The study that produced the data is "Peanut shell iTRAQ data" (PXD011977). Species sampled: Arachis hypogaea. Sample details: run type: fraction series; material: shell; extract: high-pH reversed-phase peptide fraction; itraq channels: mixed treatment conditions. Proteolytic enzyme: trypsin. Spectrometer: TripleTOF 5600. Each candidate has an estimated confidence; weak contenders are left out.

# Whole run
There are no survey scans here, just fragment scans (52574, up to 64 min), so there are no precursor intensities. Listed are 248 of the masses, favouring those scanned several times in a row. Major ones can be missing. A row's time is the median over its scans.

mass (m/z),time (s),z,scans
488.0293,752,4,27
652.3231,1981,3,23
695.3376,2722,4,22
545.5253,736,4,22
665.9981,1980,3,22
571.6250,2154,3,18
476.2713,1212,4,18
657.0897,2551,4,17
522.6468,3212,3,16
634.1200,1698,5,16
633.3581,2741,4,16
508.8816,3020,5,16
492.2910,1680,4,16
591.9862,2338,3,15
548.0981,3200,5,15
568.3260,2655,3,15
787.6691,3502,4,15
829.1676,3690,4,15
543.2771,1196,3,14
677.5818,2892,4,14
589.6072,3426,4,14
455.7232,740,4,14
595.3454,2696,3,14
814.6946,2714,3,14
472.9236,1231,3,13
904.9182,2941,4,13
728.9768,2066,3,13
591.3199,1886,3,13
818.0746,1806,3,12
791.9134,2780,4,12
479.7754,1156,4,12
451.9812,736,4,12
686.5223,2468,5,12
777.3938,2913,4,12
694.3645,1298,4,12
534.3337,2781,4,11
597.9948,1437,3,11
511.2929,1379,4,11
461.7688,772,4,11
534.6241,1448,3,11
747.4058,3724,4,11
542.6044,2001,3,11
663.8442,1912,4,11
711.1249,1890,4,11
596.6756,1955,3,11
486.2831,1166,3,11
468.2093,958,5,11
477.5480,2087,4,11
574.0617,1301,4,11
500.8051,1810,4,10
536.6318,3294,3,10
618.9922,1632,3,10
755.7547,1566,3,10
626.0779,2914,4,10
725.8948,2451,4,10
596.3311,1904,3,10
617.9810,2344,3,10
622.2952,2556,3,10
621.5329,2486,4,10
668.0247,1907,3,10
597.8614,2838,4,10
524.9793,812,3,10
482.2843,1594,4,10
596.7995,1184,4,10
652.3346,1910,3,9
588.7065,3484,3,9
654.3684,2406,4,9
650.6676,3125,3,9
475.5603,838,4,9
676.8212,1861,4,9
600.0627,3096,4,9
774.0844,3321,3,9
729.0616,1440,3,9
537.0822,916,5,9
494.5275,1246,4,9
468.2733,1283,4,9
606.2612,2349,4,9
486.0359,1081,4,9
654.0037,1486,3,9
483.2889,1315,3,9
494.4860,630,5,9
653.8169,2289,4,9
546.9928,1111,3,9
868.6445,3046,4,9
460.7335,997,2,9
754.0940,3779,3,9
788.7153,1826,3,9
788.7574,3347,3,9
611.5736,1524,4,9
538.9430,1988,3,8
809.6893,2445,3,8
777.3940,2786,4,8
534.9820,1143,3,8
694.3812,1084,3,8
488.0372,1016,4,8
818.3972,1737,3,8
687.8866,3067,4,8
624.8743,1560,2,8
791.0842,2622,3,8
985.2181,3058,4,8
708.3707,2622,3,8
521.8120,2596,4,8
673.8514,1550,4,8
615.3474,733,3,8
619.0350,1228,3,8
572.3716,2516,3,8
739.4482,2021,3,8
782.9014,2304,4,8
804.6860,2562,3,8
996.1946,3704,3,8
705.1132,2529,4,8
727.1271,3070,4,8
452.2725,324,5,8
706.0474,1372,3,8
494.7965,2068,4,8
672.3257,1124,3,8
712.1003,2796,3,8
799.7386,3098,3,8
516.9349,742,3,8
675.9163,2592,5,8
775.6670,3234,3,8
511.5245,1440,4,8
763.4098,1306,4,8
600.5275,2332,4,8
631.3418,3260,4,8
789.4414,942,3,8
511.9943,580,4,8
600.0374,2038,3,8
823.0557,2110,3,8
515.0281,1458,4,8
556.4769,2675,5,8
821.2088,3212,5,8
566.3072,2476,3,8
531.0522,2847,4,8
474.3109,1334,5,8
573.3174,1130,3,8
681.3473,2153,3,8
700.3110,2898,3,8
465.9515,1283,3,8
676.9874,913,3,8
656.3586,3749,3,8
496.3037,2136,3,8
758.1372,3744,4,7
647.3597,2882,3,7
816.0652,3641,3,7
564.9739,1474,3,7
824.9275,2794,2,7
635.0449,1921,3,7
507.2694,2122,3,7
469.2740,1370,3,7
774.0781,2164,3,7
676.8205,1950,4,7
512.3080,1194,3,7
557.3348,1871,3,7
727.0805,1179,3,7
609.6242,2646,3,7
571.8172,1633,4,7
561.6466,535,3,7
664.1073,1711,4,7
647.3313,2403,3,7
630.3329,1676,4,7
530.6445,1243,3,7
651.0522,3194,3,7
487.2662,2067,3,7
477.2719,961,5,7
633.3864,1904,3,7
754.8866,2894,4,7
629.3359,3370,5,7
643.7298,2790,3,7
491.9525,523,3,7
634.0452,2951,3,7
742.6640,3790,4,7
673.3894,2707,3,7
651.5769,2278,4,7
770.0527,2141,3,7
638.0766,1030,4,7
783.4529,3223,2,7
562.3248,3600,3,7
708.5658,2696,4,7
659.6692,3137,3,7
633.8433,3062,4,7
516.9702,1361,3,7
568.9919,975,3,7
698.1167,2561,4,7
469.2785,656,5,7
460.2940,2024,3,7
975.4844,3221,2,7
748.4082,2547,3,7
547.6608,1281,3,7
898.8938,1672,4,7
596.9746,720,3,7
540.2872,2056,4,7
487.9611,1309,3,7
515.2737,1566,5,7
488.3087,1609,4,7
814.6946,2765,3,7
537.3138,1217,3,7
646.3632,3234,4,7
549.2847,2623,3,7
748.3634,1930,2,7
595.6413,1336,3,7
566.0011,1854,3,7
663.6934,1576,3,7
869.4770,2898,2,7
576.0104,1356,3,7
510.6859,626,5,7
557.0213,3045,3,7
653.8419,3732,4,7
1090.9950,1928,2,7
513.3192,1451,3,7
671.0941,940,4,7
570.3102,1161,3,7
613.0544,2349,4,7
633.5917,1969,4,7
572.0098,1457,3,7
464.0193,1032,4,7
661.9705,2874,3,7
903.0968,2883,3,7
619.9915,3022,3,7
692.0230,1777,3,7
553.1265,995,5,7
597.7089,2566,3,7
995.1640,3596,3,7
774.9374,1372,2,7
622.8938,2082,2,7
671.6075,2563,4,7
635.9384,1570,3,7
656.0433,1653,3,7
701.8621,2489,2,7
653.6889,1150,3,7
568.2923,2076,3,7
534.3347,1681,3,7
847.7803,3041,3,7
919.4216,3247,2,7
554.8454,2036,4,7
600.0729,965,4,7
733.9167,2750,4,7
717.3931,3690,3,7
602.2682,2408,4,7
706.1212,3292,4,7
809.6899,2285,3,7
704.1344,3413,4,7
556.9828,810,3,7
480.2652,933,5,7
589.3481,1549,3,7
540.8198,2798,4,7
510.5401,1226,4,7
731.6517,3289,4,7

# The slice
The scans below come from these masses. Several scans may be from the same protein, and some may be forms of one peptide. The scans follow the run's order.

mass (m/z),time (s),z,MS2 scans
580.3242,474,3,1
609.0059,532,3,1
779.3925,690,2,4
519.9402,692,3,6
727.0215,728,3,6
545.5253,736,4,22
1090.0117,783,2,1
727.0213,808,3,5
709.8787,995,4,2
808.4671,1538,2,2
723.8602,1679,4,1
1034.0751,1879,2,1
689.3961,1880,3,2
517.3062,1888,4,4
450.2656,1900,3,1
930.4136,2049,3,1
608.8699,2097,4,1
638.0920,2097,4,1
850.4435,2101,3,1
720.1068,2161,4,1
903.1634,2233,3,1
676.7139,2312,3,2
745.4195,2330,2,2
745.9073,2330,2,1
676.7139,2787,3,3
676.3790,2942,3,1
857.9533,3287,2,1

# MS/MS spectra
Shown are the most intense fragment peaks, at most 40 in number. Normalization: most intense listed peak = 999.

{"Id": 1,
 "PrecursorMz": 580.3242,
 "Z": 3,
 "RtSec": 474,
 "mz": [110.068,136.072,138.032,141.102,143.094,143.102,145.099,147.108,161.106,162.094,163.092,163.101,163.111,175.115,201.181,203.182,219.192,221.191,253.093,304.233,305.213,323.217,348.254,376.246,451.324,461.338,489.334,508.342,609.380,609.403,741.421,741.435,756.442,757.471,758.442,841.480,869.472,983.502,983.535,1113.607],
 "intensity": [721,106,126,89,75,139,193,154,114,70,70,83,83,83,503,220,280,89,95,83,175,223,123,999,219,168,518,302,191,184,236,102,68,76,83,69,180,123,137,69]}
Ions assigned: y1 451.324, y2 508.342, y3 609.380, y4 756.442, b1 376.246, b2 489.334, b4 741.421, b5 869.472, b6 983.535, a1 348.254, a2 461.338, a5 841.480, internal-HD 253.093, tag ion 305.213
Assignment: [iTRAQ8plex]-AIHDQNFTGK[iTRAQ8plex]
Confidence in the match: 99%
Protein: Ribonuclease (Ahy_B03g063846, A0A444ZY78)

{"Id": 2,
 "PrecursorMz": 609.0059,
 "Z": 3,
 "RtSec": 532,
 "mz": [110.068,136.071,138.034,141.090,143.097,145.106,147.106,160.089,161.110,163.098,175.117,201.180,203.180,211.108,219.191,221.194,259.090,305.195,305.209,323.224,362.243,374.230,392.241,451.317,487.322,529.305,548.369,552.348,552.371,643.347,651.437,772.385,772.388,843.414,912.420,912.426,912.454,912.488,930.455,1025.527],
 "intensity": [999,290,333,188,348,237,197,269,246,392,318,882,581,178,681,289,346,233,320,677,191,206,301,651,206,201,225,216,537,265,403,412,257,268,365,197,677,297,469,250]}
Ions assigned: y1 451.317, y2 552.371, y3 651.437, b1 392.241, b2 529.305, b4 643.347, b5 772.388, b6 843.414, b7 930.455, b7-H2O 912.454, b8-H2O 1025.527, H immonium 110.068
Assignment: [iTRAQ8plex]-SHGGEASIMVTK[iTRAQ8plex]
Confidence in the match: 99%
Protein: mannose-1-phosphate guanylyltransferase (Ahy_A07g032032, A0A444YCY5)

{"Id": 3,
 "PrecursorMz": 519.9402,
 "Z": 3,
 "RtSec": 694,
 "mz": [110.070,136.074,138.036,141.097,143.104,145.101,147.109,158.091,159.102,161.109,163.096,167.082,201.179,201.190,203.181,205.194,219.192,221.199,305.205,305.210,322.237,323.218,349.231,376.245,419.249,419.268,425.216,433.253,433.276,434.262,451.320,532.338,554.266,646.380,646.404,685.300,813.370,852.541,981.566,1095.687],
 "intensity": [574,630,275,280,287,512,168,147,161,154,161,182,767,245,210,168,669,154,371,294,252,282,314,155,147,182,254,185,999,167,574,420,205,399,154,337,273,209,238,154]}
Ions assigned: y3 425.216, y4 554.266, y5 685.300, y6 813.370, b1 433.276, b2 532.338, b3 646.380, y1-NH3 158.091, Y immonium 136.074
Assignment: [iTRAQ8plex]-QVNVQMEYSR
Confidence in the match: 99%
Protein: Ribonuclease (Ahy_B03g063846, A0A444ZY78)

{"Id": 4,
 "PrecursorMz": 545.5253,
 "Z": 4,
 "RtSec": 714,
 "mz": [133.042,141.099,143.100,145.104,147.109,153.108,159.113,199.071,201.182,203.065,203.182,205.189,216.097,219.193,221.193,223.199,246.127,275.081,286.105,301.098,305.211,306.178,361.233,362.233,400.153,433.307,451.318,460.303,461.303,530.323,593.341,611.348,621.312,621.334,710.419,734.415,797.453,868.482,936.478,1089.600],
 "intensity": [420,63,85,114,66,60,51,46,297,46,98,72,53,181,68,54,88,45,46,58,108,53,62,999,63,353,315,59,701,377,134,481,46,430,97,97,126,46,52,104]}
Ions assigned: y1 451.318, y2 611.348, y2++ 306.178, y3 710.419, y4 797.453, y5 868.482, b1 362.233, b2 461.303, b3 621.334, b4 734.415, b6 936.478, a2 433.307, a3 593.341, internal-SD 203.065, internal-TN 216.097, internal-NC[Carbamidomethyl] 275.081, C(cam) immonium 133.042, tag ion 305.211
Assignment: [iTRAQ8plex]-GVC[Carbamidomethyl]LSDTNC[Carbamidomethyl]ASVC[Carbamidomethyl]K[iTRAQ8plex]
Confidence in the match: 99%
Protein: Knottins-like domain-containing protein (Ahy_A01g004026, A0A445EV17)

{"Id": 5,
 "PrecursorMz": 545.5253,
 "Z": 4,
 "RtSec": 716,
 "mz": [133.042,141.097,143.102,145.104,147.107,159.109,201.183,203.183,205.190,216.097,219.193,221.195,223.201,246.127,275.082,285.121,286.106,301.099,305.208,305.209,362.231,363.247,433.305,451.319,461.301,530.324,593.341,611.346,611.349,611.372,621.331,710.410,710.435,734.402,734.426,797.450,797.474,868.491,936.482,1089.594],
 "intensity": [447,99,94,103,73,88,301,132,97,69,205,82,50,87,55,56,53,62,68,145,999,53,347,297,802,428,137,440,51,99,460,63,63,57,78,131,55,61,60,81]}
Same precursor as scan 4 and at about the same time. The peaks in common include that scan's b3, b4, b6, y1, y2, y3, y4 and y5.
Ions assigned: y1 451.319, y2 611.349, y3 710.410, y4 797.450, y5 868.491, b1 362.231, b2 461.301, b3 621.331, b4 734.426, b6 936.482, a2 433.305, a3 593.341, internal-TN 216.097, internal-NC[Carbamidomethyl] 275.082, C(cam) immonium 133.042
Assignment: [iTRAQ8plex]-GVC[Carbamidomethyl]LSDTNC[Carbamidomethyl]ASVC[Carbamidomethyl]K[iTRAQ8plex]
Confidence in the match: 99%
Protein: Knottins-like domain-containing protein (Ahy_A01g004026, A0A445EV17)

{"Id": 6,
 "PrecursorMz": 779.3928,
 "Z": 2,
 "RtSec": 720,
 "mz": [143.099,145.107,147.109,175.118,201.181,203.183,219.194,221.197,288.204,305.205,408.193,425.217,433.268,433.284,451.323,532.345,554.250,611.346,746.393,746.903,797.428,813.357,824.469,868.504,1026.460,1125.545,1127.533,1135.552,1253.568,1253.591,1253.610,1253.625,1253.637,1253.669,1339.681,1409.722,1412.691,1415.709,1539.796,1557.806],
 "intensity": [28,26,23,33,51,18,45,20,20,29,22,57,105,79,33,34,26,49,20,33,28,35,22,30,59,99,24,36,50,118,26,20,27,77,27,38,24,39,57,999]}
The same neutral mass as scan 3, at another charge and at about the same time. Recurring here: scan 3's b1, b2, y3 and y6.
Ions assigned: y1 175.118, y3 425.217, y4 554.250, y6 813.357, y8 1026.460, y9 1125.545, b1 433.268, b2 532.345, y3-NH3 408.193, parent 1557.806
Assignment: [iTRAQ8plex]-QVNVQMEYSR
Confidence in the match: 99%
Protein: Ribonuclease (Ahy_B03g063846, A0A444ZY78)

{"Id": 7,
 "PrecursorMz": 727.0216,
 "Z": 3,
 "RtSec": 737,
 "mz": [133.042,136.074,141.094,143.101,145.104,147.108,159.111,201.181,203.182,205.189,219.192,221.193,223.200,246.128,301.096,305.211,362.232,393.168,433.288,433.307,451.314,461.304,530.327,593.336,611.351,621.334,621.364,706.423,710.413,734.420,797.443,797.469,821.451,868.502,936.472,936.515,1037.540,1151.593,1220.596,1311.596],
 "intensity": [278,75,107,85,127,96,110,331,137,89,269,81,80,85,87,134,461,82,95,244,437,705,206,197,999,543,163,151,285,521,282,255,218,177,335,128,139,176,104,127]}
Same neutral mass as scan 4, in a different charge state and at about the same time. Shared peaks include scan 4's b3, b4, b6, y1, y2, y3, y4 and y5.
Ions assigned: y1 451.314, y2 611.351, y3 710.413, y4 797.443, y5 868.502, b1 362.232, b2 461.304, b3 621.334, b4 734.420, b5 821.451, b6 936.472, b7 1037.540, b9 1311.596, a2 433.307, a3 593.336, a4 706.423, C(cam) immonium 133.042, tag ion 305.211
Assignment: [iTRAQ8plex]-GVC[Carbamidomethyl]LSDTNC[Carbamidomethyl]ASVC[Carbamidomethyl]K[iTRAQ8plex]
Confidence in the match: 99%
Protein: Knottins-like domain-containing protein (Ahy_A01g004026, A0A445EV17)

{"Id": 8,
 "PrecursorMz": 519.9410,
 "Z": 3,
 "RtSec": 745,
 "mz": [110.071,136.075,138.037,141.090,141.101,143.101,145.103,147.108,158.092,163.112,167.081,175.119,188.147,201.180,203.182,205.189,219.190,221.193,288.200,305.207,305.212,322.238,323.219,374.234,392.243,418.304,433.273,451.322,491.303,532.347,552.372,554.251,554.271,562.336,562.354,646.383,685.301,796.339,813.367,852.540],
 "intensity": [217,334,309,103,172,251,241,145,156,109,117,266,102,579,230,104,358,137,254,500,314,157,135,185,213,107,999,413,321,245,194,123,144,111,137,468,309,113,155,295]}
Same precursor as scan 3. Shared peaks include scan 3's b1, b2, b3, y5 and y6.
Ions assigned: y1 175.119, y4 554.251, y5 685.301, y6 813.367, b1 433.273, b2 532.347, b3 646.383, y1-NH3 158.092, y6-NH3 796.339, y9-H2O++ 554.271, Y immonium 136.075, tag ion 305.212
Assignment: [iTRAQ8plex]-QVNVQMEYSR
Confidence in the match: 99%
Protein: Ribonuclease (Ahy_B03g063846, A0A444ZY78)

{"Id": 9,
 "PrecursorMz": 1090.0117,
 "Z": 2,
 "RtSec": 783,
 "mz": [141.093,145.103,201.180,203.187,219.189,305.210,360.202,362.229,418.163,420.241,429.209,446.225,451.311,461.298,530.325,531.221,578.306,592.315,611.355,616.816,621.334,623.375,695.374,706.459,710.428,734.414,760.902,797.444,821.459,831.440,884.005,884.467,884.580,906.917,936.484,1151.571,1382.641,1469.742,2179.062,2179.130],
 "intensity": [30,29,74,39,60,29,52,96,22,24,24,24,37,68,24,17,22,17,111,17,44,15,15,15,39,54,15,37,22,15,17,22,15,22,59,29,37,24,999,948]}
Same neutral mass as scan 7, in a different charge state. The peaks in common include that scan's b3, b4, b5, b6, y1, y2, y3 and y4.
Ions assigned: y1 451.311, y2 611.355, y3 710.428, y4 797.444, b1 362.229, b2 461.298, b3 621.334, b4 734.414, b5 821.459, b6 936.484, b8 1151.571, b10 1382.641
Assignment: [iTRAQ8plex]-GVC[Carbamidomethyl]LSDTNC[Carbamidomethyl]ASVC[Carbamidomethyl]K[iTRAQ8plex]
Confidence in the match: 99%
Protein: Knottins-like domain-containing protein (Ahy_A01g004026, A0A445EV17)

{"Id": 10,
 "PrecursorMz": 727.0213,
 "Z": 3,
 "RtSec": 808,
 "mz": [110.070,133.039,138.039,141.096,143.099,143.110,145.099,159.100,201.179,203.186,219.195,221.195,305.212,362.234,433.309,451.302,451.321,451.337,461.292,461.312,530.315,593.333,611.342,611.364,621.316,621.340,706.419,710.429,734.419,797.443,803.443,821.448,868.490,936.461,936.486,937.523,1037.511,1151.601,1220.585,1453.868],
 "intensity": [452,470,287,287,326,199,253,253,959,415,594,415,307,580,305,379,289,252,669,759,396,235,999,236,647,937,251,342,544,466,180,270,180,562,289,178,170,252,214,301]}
Same precursor as scan 7. Shared peaks include that scan's b4, b5, b6, y1, y2, y3, y4 and y5.
Ions assigned: y1 451.321, y2 611.342, y3 710.429, y4 797.443, y5 868.490, b1 362.234, b3 621.340, b4 734.419, b5 821.448, b6 936.486, b7 1037.511, b5-H2O 803.443, a2 433.309, a3 593.333, a4 706.419, tag ion 305.212
Assignment: [iTRAQ8plex]-GVC[Carbamidomethyl]LSDTNC[Carbamidomethyl]ASVC[Carbamidomethyl]K[iTRAQ8plex]
Confidence in the match: 99%
Protein: Knottins-like domain-containing protein (Ahy_A01g004026, A0A445EV17)

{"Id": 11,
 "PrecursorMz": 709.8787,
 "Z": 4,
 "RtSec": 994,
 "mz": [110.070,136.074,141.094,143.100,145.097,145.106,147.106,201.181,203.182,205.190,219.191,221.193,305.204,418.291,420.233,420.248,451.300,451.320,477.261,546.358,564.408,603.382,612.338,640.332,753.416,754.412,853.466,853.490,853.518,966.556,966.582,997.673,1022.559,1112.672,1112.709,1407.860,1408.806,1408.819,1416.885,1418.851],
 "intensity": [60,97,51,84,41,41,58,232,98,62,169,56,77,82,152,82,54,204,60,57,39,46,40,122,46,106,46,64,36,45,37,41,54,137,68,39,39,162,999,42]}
Ions assigned: y1 451.320, y7 1408.819, b1 418.291, b2 546.358, b3 603.382, b7 1022.559, Y immonium 136.074
Assignment: [iTRAQ8plex]-IQGFGNTNYEPPSEDK[iTRAQ8plex]K[iTRAQ8plex]
Confidence in the match: 90%
Protein: VHS domain-containing protein (DS421_19g639300, A0A6B9V3C6)

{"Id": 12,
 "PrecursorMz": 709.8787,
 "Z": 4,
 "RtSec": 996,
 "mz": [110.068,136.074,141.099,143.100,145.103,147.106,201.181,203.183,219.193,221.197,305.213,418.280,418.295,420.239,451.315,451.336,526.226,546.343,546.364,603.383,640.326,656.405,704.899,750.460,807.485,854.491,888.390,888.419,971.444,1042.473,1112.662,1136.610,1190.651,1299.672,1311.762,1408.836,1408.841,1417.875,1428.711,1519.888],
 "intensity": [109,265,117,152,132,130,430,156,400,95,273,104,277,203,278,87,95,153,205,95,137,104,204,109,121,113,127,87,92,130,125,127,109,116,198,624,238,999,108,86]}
Same precursor as scan 11 and at about the same time. The peaks in common include scan 11's b1, b2, b3, y1 and y7.
Ions assigned: y1 451.315, y6 1311.762, y6++ 656.405, y7 1408.836, b1 418.295, b2 546.364, b3 603.383, b4 750.460, b5 807.485, b8 1136.610, b9 1299.672, b10 1428.711, y8-H2O 1519.888, Y immonium 136.074, tag ion 305.213
Assignment: [iTRAQ8plex]-IQGFGNTNYEPPSEDK[iTRAQ8plex]K[iTRAQ8plex]
Confidence in the match: 99%
Protein: VHS domain-containing protein (DS421_19g639300, A0A6B9V3C6)

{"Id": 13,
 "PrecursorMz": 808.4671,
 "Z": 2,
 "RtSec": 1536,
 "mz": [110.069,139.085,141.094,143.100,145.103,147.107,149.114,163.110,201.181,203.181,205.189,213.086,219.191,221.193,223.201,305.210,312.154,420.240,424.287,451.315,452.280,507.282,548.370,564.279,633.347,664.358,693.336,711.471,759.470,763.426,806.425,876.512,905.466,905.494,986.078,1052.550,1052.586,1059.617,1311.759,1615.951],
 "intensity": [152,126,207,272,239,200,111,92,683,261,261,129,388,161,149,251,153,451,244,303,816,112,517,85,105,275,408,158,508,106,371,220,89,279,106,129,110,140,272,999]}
Ions assigned: y1 451.315, y3 711.471, b1 420.240, b4 693.336, b5 806.425, b6 905.494, b7 1052.550, parent 1615.951
Assignment: [iTRAQ8plex]-DSGELVFLK[iTRAQ8plex]
Confidence in the match: 99%
Protein: HMG-Y-related protein A (Ahy_A07g032173, A0A445C661)
Apparently also in the isolation window: [iTRAQ8plex]-FPDVIHAFK[iTRAQ8plex]PNPK[iTRAQ8plex]/3 at m/z 808.14, with y2 548.370, b3 664.358, y4 759.470, b4 763.426, b5 876.512

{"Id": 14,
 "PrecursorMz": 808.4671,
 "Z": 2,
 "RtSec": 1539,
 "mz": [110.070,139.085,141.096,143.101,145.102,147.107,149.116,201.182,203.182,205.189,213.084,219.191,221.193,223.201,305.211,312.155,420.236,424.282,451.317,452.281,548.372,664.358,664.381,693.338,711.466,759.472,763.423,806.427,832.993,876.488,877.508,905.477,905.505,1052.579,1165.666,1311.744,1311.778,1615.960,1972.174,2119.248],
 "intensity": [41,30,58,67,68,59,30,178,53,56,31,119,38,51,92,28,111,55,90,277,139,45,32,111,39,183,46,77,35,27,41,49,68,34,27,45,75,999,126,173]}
Same precursor as scan 13 and at about the same time. The peaks in common include scan 13's b1, b4, b5, b6, y1 and y3.
Ions assigned: y1 451.317, y3 711.466, b1 420.236, b4 693.338, b5 806.427, b6 905.477, tag ion 305.211
Assignment: [iTRAQ8plex]-DSGELVFLK[iTRAQ8plex]
Confidence in the match: 90%
Protein: HMG-Y-related protein A (Ahy_A07g032173, A0A445C661)

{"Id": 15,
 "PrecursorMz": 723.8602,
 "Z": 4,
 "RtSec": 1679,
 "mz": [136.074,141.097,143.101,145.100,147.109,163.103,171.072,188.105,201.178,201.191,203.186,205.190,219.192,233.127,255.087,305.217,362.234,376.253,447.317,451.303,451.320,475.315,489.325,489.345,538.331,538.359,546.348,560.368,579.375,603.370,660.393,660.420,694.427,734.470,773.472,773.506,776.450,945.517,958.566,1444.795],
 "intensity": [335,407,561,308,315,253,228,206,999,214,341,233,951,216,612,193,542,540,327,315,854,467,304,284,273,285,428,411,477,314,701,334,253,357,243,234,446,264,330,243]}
Ions assigned: y1 451.320, y3 579.375, b1 362.234, b2 475.315, b3 546.348, b4 603.370, b5 660.393, b6 773.472, b8 945.517, a2 447.317
Assignment: [iTRAQ8plex]-GLAGGLN[Deamidated]GLNTSSM[Oxidation]IDGGDFDGAK[iTRAQ8plex]
Confidence in the match: 80%
Protein: NADPH-protochlorophyllide oxidoreductase (Ahy_B03g066384, A0A445A3V0), if the peptide is right

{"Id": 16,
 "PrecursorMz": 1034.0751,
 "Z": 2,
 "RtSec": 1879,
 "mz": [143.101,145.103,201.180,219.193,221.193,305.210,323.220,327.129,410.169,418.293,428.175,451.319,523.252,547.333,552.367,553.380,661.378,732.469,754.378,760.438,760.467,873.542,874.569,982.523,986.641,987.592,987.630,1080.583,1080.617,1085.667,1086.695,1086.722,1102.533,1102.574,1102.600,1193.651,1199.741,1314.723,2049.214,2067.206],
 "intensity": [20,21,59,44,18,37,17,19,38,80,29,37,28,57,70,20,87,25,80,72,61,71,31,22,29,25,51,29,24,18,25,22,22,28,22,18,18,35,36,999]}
Ions assigned: y1 451.319, y2 552.367, y7 1080.583, y8 1193.651, b1 418.293, b2 547.333, b3 661.378, b4 760.438, b5 873.542, b7 1085.667, b8 1199.741, tag ion 305.210
Assignment: [iTRAQ8plex]-LENVLIVNEADTK[iTRAQ8plex] at M+1
Confidence in the match: 70%
Protein: Xaa-Pro aminopeptidase P (Ahy_B05g079414, A0A444Z9S5), if the peptide is right

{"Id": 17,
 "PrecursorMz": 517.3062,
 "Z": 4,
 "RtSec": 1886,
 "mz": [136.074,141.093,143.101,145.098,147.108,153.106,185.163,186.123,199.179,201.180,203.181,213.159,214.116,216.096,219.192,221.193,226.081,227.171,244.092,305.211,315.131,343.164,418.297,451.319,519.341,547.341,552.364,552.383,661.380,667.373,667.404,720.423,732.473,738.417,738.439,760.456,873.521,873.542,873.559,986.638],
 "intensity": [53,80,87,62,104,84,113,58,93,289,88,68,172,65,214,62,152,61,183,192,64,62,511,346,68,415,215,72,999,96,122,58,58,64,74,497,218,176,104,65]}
Ions assigned: y1 451.319, y2 552.364, y3 667.404, y4 738.439, b1 418.297, b2 547.341, b3 661.380, b4 760.456, b5 873.542, b6 986.638, y4-H2O 720.423, a2 519.341, internal-VL 213.159, internal-EN 244.092, internal-NEA 315.131, internal-ENV 343.164
Assignment: [iTRAQ8plex]-LENVLIVNEADTK[iTRAQ8plex]
Confidence in the match: 99%
Protein: Xaa-Pro aminopeptidase P (Ahy_B05g079414, A0A444Z9S5)

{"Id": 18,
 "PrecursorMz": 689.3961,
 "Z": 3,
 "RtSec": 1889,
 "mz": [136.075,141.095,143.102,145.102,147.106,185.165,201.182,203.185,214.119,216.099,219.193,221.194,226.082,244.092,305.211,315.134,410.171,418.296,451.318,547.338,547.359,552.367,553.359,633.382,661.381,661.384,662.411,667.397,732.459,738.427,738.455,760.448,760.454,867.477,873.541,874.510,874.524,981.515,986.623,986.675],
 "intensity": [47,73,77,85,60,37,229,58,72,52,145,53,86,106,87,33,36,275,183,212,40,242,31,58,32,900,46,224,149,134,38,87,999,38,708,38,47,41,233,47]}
Same neutral mass as scan 17, in a different charge state and at about the same time. Recurring here: that scan's b3, b4, b5, b6, y1, y2, y3 and y4.
Ions assigned: y1 451.318, y2 552.367, y3 667.397, y4 738.427, y5 867.477, y6 981.515, b1 418.296, b2 547.338, b3 661.381, b4 760.448, b5 873.541, b6 986.623, a3 633.382, a4 732.459, internal-NV 214.119, internal-EN-CO 216.099, internal-EN-H2O 226.082, internal-EN 244.092, tag ion 305.211
Assignment: [iTRAQ8plex]-LENVLIVNEADTK[iTRAQ8plex]
Confidence in the match: 99%
Protein: Xaa-Pro aminopeptidase P (Ahy_B05g079414, A0A444Z9S5)

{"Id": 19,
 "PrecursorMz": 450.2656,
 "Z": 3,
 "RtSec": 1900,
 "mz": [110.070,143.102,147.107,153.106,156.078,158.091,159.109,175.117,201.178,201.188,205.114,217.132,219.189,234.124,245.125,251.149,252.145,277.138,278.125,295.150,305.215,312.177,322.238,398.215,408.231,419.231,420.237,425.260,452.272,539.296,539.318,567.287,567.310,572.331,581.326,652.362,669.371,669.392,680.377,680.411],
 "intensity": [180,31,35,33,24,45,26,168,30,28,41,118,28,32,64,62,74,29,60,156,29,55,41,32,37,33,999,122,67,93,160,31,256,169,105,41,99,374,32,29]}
Ions assigned: y1 175.117, y2 312.177, y3 425.260, y4 572.331, y5 669.392, b1 420.237, b2 567.310, y1-NH3 158.091, y2-NH3 295.150, y3-NH3 408.231, y5-NH3 652.362, a2 539.318, internal-LH 251.149, internal-FLH 398.215, H immonium 110.070
Assignment: [iTRAQ8plex]-DFLPFLHR
Confidence in the match: 99%
Protein: Ribonuclease (Ahy_B03g063846, A0A444ZY78)

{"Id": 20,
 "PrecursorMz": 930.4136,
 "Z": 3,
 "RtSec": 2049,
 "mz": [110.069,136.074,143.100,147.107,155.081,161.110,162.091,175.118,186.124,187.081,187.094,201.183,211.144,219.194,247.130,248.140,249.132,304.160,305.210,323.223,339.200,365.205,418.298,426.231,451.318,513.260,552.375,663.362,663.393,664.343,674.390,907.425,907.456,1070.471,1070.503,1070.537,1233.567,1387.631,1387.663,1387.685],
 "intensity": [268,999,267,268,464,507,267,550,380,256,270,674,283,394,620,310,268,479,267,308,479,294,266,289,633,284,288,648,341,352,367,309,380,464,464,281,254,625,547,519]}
Ions assigned: y1 175.118, y6 663.362, y8 907.425, y9 1070.503, y10 1233.567, y12 1387.631, a2 186.124, Y immonium 136.074
Assignment: NVPLQSSMTVTDEPGYYEDGNFGIR
Confidence in the match: 90%
Protein: Xaa-Pro aminopeptidase P (Ahy_B05g079414, A0A444Z9S5)

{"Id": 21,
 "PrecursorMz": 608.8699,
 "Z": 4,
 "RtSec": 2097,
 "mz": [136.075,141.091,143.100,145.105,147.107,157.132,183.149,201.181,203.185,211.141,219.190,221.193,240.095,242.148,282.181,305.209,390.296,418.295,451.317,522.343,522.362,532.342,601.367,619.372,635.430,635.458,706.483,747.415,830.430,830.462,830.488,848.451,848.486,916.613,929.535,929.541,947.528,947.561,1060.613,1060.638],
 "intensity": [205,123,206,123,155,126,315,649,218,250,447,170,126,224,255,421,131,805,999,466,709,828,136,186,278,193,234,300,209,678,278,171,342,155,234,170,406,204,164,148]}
Ions assigned: y1 451.317, y2 522.362, y3 635.430, y4 706.483, y6 916.613, b1 418.295, b2 532.342, b3 619.372, b5 848.486, b6 947.561, b7 1060.638, b3-H2O 601.367, b5-H2O 830.462, b6-H2O 929.535, a1 390.296, internal-PLA 282.181
Assignment: [iTRAQ8plex]-LNSQTVILQQSPLALAK[iTRAQ8plex]
Confidence in the match: 99%
Protein: Xaa-Pro aminopeptidase P (Ahy_B05g079414, A0A444Z9S5)

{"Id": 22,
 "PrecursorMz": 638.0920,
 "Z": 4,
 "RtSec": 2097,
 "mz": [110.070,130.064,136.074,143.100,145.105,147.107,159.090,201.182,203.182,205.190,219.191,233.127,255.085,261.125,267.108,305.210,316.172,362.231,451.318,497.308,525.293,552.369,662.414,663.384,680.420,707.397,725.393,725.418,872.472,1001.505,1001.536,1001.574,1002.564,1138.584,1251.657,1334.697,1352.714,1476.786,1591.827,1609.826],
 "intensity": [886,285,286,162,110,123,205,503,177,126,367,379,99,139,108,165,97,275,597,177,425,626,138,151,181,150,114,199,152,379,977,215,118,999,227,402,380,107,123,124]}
Ions assigned: y1 451.318, y2 552.369, y3 680.420, b1 362.231, b2 525.293, b4 725.418, b5 872.472, b6 1001.536, b7 1138.584, b8 1251.657, b9 1352.714, b11 1609.826, y3-H2O 662.414, b4-H2O 707.397, b9-H2O 1334.697, b11-H2O 1591.827, a2 497.308, internal-PY-CO 233.127, internal-PY 261.125, internal-EH 267.108, H immonium 110.070, Y immonium 136.074, W immonium 159.090, tag ion 305.210
Assignment: [iTRAQ8plex]-GYLSFEHITWAPYQTK[iTRAQ8plex]
Confidence in the match: 99%
Protein: Xaa-Pro aminopeptidase P (Ahy_B05g079414, A0A444Z9S5)

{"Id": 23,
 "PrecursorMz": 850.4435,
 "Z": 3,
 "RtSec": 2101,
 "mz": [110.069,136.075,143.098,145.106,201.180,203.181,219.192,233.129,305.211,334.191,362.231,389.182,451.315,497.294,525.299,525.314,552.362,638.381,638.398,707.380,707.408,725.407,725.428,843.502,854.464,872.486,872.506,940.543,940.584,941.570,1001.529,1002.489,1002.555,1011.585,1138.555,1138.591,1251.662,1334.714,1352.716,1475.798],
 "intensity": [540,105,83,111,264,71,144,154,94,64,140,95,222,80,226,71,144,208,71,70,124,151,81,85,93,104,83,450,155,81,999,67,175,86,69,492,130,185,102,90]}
Same neutral mass as scan 22, in a different charge state and at about the same time. Recurring here: that scan's b4, b5, b6, b7, b8, b9, y1 and y2.
Ions assigned: y1 451.315, y2 552.362, y4 843.502, y5 940.543, y6 1011.585, b1 362.231, b2 525.299, b3 638.381, b4 725.407, b5 872.486, b6 1001.529, b7 1138.591, b8 1251.662, b9 1352.716, b4-H2O 707.408, b5-H2O 854.464, b9-H2O 1334.714, a2 497.294, internal-PYQ 389.182, H immonium 110.069, Y immonium 136.075, tag ion 305.211
Assignment: [iTRAQ8plex]-GYLSFEHITWAPYQTK[iTRAQ8plex]
Confidence in the match: 99%
Protein: Xaa-Pro aminopeptidase P (Ahy_B05g079414, A0A444Z9S5)

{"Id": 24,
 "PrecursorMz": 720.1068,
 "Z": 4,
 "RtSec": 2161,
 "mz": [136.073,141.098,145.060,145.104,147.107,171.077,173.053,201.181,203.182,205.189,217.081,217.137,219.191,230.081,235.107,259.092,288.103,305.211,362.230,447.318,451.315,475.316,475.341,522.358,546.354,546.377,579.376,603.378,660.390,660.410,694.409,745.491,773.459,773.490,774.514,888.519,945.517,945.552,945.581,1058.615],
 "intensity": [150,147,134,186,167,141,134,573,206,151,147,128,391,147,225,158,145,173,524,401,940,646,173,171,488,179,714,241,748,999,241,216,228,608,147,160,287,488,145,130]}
Ions assigned: y1 451.315, y2 522.358, y3 579.376, y4 694.409, b1 362.230, b2 475.316, b3 546.354, b4 603.378, b5 660.390, b6 773.490, b7 888.519, b8 945.517, b9 1058.615, a2 447.318, a6 745.491, tag ion 305.211
Assignment: [iTRAQ8plex]-GLAGGLN[Deamidated]GLNTSSMIDGGDFDGAK[iTRAQ8plex] at M+1
Confidence in the match: 60%
Next best: [iTRAQ8plex]-GLAGGLN[Deamidated]GLN[Deamidated]TSSMIDGGDFDGAK[iTRAQ8plex] (30%)
Protein: NADPH-protochlorophyllide oxidoreductase (Ahy_B03g066384, A0A445A3V0)

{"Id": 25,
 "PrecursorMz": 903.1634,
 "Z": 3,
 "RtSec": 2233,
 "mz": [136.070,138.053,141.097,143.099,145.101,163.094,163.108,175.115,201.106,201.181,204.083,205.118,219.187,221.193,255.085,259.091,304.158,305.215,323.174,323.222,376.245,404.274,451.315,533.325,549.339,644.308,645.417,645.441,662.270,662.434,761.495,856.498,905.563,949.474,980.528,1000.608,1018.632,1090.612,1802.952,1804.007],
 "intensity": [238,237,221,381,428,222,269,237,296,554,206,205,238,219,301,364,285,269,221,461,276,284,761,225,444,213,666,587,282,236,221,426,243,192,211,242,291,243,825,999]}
Ions assigned: y1 451.315, y3 645.417, y3++ 323.222, y15 1802.952, b2 549.339, b3 662.434, b4 761.495, b7 1018.632, b7-H2O 1000.608, tag ion 305.215
Assignment: [iTRAQ8plex]-MIIVGSITGN[Deamidated]TN[Deamidated]TLAGNVPPK[iTRAQ8plex]
Confidence in the match: 15%
Next best: [iTRAQ8plex]-MIIVGSITGNTN[Deamidated]TLAGNVPPK[iTRAQ8plex] at M+1 (15%); [iTRAQ8plex]-MIIVGSITGNTN[Deamidated]TLAGN[Deamidated]VPPK[iTRAQ8plex] (10%); [iTRAQ8plex]-MIIVGSITGN[Deamidated]TNTLAGNVPPK[iTRAQ8plex] at M+1 (10%)
Protein: NADPH-protochlorophyllide oxidoreductase (Ahy_B03g066384, A0A445A3V0), if the peptide is right

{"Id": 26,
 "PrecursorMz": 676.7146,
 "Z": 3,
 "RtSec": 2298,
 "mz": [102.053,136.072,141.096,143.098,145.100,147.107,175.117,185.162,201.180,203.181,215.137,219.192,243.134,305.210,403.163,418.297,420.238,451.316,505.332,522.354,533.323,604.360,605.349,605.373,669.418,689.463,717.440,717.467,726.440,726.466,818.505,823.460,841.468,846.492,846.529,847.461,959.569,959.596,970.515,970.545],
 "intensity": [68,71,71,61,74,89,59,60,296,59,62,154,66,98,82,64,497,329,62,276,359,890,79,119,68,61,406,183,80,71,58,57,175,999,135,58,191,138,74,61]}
Ions assigned: y1 451.316, y2 522.354, y3 669.418, y4 726.440, y5 841.468, y6 970.515, b1 420.238, b2 533.323, b3 604.360, b4 717.440, b5 846.492, b6 959.569, a2 505.332, internal-LE-CO 215.137, internal-LE 243.134, tag ion 305.210
Assignment: [iTRAQ8plex]-DLALELVEN[Deamidated]GFAK[iTRAQ8plex]
Confidence in the match: 99%
Protein: Ribonuclease (Ahy_B03g063846, A0A444ZY78)

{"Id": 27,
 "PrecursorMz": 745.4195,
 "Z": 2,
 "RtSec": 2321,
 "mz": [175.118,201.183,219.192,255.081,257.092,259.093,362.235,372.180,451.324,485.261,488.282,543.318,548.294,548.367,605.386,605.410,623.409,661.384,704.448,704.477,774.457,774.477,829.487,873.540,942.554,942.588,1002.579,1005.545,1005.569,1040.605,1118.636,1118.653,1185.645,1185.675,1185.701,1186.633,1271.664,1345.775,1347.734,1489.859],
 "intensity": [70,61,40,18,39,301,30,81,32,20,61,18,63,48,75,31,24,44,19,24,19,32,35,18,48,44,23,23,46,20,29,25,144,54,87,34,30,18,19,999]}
Ions assigned: y1 175.118, y4 488.282, y7 829.487, y8 942.554, b1 362.235, b3 548.294, b4 661.384, b5 774.457, b6 873.540, b7 1002.579, parent 1489.859
Assignment: [iTRAQ8plex]-GADILVEALER
Confidence in the match: 90%
Protein: Acetolactate synthase (Ahy_A08g041222, A0A445C208)

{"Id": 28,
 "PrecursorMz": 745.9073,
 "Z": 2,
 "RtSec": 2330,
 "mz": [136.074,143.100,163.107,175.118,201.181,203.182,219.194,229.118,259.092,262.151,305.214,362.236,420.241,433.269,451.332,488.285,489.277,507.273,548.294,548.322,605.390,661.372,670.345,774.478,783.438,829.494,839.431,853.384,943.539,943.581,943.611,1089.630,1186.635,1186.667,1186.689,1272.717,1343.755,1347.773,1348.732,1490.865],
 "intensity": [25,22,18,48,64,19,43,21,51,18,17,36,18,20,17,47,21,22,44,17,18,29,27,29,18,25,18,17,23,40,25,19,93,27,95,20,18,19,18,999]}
Ions assigned: y1 175.118, y4 488.285, y7 829.494, b1 362.236, b2 433.269, b3 548.294, b4 661.372, b5 774.478, b9 1186.689
Assignment: [iTRAQ8plex]-GADILVEALER at M+1
Confidence in the match: 35%
Protein: Acetolactate synthase (Ahy_A08g041222, A0A445C208), if the peptide is right

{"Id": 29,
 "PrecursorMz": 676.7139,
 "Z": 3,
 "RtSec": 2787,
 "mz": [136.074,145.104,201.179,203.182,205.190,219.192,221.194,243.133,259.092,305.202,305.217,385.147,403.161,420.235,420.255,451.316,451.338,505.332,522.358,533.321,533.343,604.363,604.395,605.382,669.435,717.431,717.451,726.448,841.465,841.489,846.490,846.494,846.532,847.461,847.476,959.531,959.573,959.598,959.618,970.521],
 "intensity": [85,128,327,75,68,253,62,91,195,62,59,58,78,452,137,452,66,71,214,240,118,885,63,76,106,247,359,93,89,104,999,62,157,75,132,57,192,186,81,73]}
The same precursor as scan 26, but 8 min later. Recurring here: scan 26's b4, b5, b6, y1, y2, y4, y5 and y6.
Ions assigned: y1 451.316, y2 522.358, y3 669.435, y4 726.448, y5 841.465, y6 970.521, b1 420.235, b2 533.321, b3 604.363, b4 717.451, b5 846.490, b6 959.573, a2 505.332, internal-LE 243.133
Assignment: [iTRAQ8plex]-DLALELVEN[Deamidated]GFAK[iTRAQ8plex]
Confidence in the match: 90%
Protein: Ribonuclease (Ahy_B03g063846, A0A444ZY78)

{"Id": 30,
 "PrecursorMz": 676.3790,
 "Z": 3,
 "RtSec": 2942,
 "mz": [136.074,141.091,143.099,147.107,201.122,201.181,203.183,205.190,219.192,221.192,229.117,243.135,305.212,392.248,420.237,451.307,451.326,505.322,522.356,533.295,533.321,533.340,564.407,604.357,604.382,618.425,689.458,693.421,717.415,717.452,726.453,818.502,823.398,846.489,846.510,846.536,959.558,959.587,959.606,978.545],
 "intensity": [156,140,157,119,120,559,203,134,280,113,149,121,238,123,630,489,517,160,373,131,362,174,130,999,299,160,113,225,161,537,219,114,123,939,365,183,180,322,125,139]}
Against scan 29, the neutral mass is about 1.00 Da lighter. The peaks in common include scan 29's b2, b3, b4, b5, b6, y1, y2 and y4.
Ions assigned: y1 451.326, y2 522.356, y4 726.453, b1 420.237, b2 533.321, b3 604.357, b4 717.452, b5 846.489, b6 959.558, a1 392.248, a2 505.322, internal-VE-CO 201.122, internal-VE 229.117, internal-LE 243.135, tag ion 305.212
Assignment: [iTRAQ8plex]-DLALELVENGFAK[iTRAQ8plex]
Confidence in the match: 99%
Protein: Ribonuclease (Ahy_B03g063846, A0A444ZY78)

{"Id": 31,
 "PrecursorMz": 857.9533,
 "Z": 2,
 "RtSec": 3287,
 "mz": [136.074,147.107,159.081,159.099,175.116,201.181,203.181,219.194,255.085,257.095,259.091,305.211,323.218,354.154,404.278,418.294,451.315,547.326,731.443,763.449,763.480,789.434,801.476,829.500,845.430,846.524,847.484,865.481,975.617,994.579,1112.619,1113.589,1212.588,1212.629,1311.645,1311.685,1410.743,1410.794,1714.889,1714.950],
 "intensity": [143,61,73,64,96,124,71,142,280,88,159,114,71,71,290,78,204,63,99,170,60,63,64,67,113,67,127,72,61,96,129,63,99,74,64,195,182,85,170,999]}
Ions assigned: y1 175.116, y7 865.481, y10 1212.588, y11 1311.645, b1 404.278, tag ion 305.211
Assignment: [iTRAQ8plex]-VVSMETIESFLR
Confidence in the match: 75%
Protein: XS domain-containing protein (Ahy_A09g042603, A0A445BGB6), if the peptide is right

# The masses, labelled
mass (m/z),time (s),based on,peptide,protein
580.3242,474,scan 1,[iTRAQ8plex]-AIHDQNFTGK[iTRAQ8plex],Ribonuclease (A0A444ZY78)
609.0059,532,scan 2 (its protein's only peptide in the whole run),[iTRAQ8plex]-SHGGEASIMVTK[iTRAQ8plex],mannose-1-phosphate guanylyltransferase (A0A444YCY5) (rests on one peptide)
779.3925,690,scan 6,[iTRAQ8plex]-QVNVQMEYSR,Ribonuclease (A0A444ZY78)
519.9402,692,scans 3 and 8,[iTRAQ8plex]-QVNVQMEYSR,Ribonuclease (A0A444ZY78)
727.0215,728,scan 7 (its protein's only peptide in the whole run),[iTRAQ8plex]-GVC[Carbamidomethyl]LSDTNC[Carbamidomethyl]ASVC[Carbamidomethyl]K[iTRAQ8plex],Knottins-like domain-containing protein (A0A445EV17) (rests on one peptide)
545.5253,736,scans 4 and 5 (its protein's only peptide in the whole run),[iTRAQ8plex]-GVC[Carbamidomethyl]LSDTNC[Carbamidomethyl]ASVC[Carbamidomethyl]K[iTRAQ8plex],Knottins-like domain-containing protein (A0A445EV17) (rests on one peptide)
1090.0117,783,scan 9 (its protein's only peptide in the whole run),[iTRAQ8plex]-GVC[Carbamidomethyl]LSDTNC[Carbamidomethyl]ASVC[Carbamidomethyl]K[iTRAQ8plex],Knottins-like domain-containing protein (A0A445EV17) (rests on one peptide)
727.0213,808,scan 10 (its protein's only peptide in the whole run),[iTRAQ8plex]-GVC[Carbamidomethyl]LSDTNC[Carbamidomethyl]ASVC[Carbamidomethyl]K[iTRAQ8plex],Knottins-like domain-containing protein (A0A445EV17) (rests on one peptide)
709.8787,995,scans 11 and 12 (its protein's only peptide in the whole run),[iTRAQ8plex]-IQGFGNTNYEPPSEDK[iTRAQ8plex]K[iTRAQ8plex],VHS domain-containing protein (A0A6B9V3C6) (rests on one peptide)
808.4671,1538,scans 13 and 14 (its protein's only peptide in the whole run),[iTRAQ8plex]-DSGELVFLK[iTRAQ8plex],HMG-Y-related protein A (A0A445C661) (rests on one peptide)
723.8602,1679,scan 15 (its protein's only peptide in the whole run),[iTRAQ8plex]-GLAGGLN[Deamidated]GLNTSSM[Oxidation]IDGGDFDGAK[iTRAQ8plex] (uncertain),"NADPH-protochlorophyllide oxidoreductase (A0A445A3V0), if the peptide is right (rests on one peptide)"
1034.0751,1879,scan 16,[iTRAQ8plex]-LENVLIVNEADTK[iTRAQ8plex] at M+1 (uncertain),"Xaa-Pro aminopeptidase P (A0A444Z9S5), if the peptide is right"
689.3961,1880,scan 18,[iTRAQ8plex]-LENVLIVNEADTK[iTRAQ8plex],Xaa-Pro aminopeptidase P (A0A444Z9S5)
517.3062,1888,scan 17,[iTRAQ8plex]-LENVLIVNEADTK[iTRAQ8plex],Xaa-Pro aminopeptidase P (A0A444Z9S5)
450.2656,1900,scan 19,[iTRAQ8plex]-DFLPFLHR,Ribonuclease (A0A444ZY78)
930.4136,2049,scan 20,NVPLQSSMTVTDEPGYYEDGNFGIR,Xaa-Pro aminopeptidase P (A0A444Z9S5)
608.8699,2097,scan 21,[iTRAQ8plex]-LNSQTVILQQSPLALAK[iTRAQ8plex],Xaa-Pro aminopeptidase P (A0A444Z9S5)
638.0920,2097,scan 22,[iTRAQ8plex]-GYLSFEHITWAPYQTK[iTRAQ8plex],Xaa-Pro aminopeptidase P (A0A444Z9S5)
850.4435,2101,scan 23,[iTRAQ8plex]-GYLSFEHITWAPYQTK[iTRAQ8plex],Xaa-Pro aminopeptidase P (A0A444Z9S5)
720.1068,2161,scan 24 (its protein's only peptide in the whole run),[iTRAQ8plex]-GLAGGLN[Deamidated]GLNTSSMIDGGDFDGAK[iTRAQ8plex] at M+1 (uncertain),NADPH-protochlorophyllide oxidoreductase (A0A445A3V0) (rests on one peptide)
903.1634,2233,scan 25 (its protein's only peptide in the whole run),[iTRAQ8plex]-MIIVGSITGN[Deamidated]TN[Deamidated]TLAGNVPPK[iTRAQ8plex] (only a guess),"NADPH-protochlorophyllide oxidoreductase (A0A445A3V0), if the peptide is right (rests on one peptide)"
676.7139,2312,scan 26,[iTRAQ8plex]-DLALELVEN[Deamidated]GFAK[iTRAQ8plex],Ribonuclease (A0A444ZY78)
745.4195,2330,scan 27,[iTRAQ8plex]-GADILVEALER,Acetolactate synthase (A0A445C208)
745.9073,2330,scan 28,[iTRAQ8plex]-GADILVEALER at M+1 (only a guess),"Acetolactate synthase (A0A445C208), if the peptide is right"
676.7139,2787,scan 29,[iTRAQ8plex]-DLALELVEN[Deamidated]GFAK[iTRAQ8plex],Ribonuclease (A0A444ZY78)
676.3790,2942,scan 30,[iTRAQ8plex]-DLALELVENGFAK[iTRAQ8plex],Ribonuclease (A0A444ZY78)
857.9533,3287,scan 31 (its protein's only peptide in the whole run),[iTRAQ8plex]-VVSMETIESFLR (uncertain),"XS domain-containing protein (A0A445BGB6), if the peptide is right (rests on one peptide)"

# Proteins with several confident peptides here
- Scans 1, 3, 6, 8, 19, 26, 29 and 30: 4 peptides of Ribonuclease (Ahy_B03g063846, A0A444ZY78). These scans cover residues 317-329, 373-382, 448-457 and 572-579 of its 983 residues.
- Scans 17, 18, 20, 21, 22 and 23: 4 peptides of Xaa-Pro aminopeptidase P (Ahy_B05g079414, A0A444Z9S5). These scans cover residues 322-338, 573-610 and 617-632 of its 679 residues. Scan 16 may belong here too.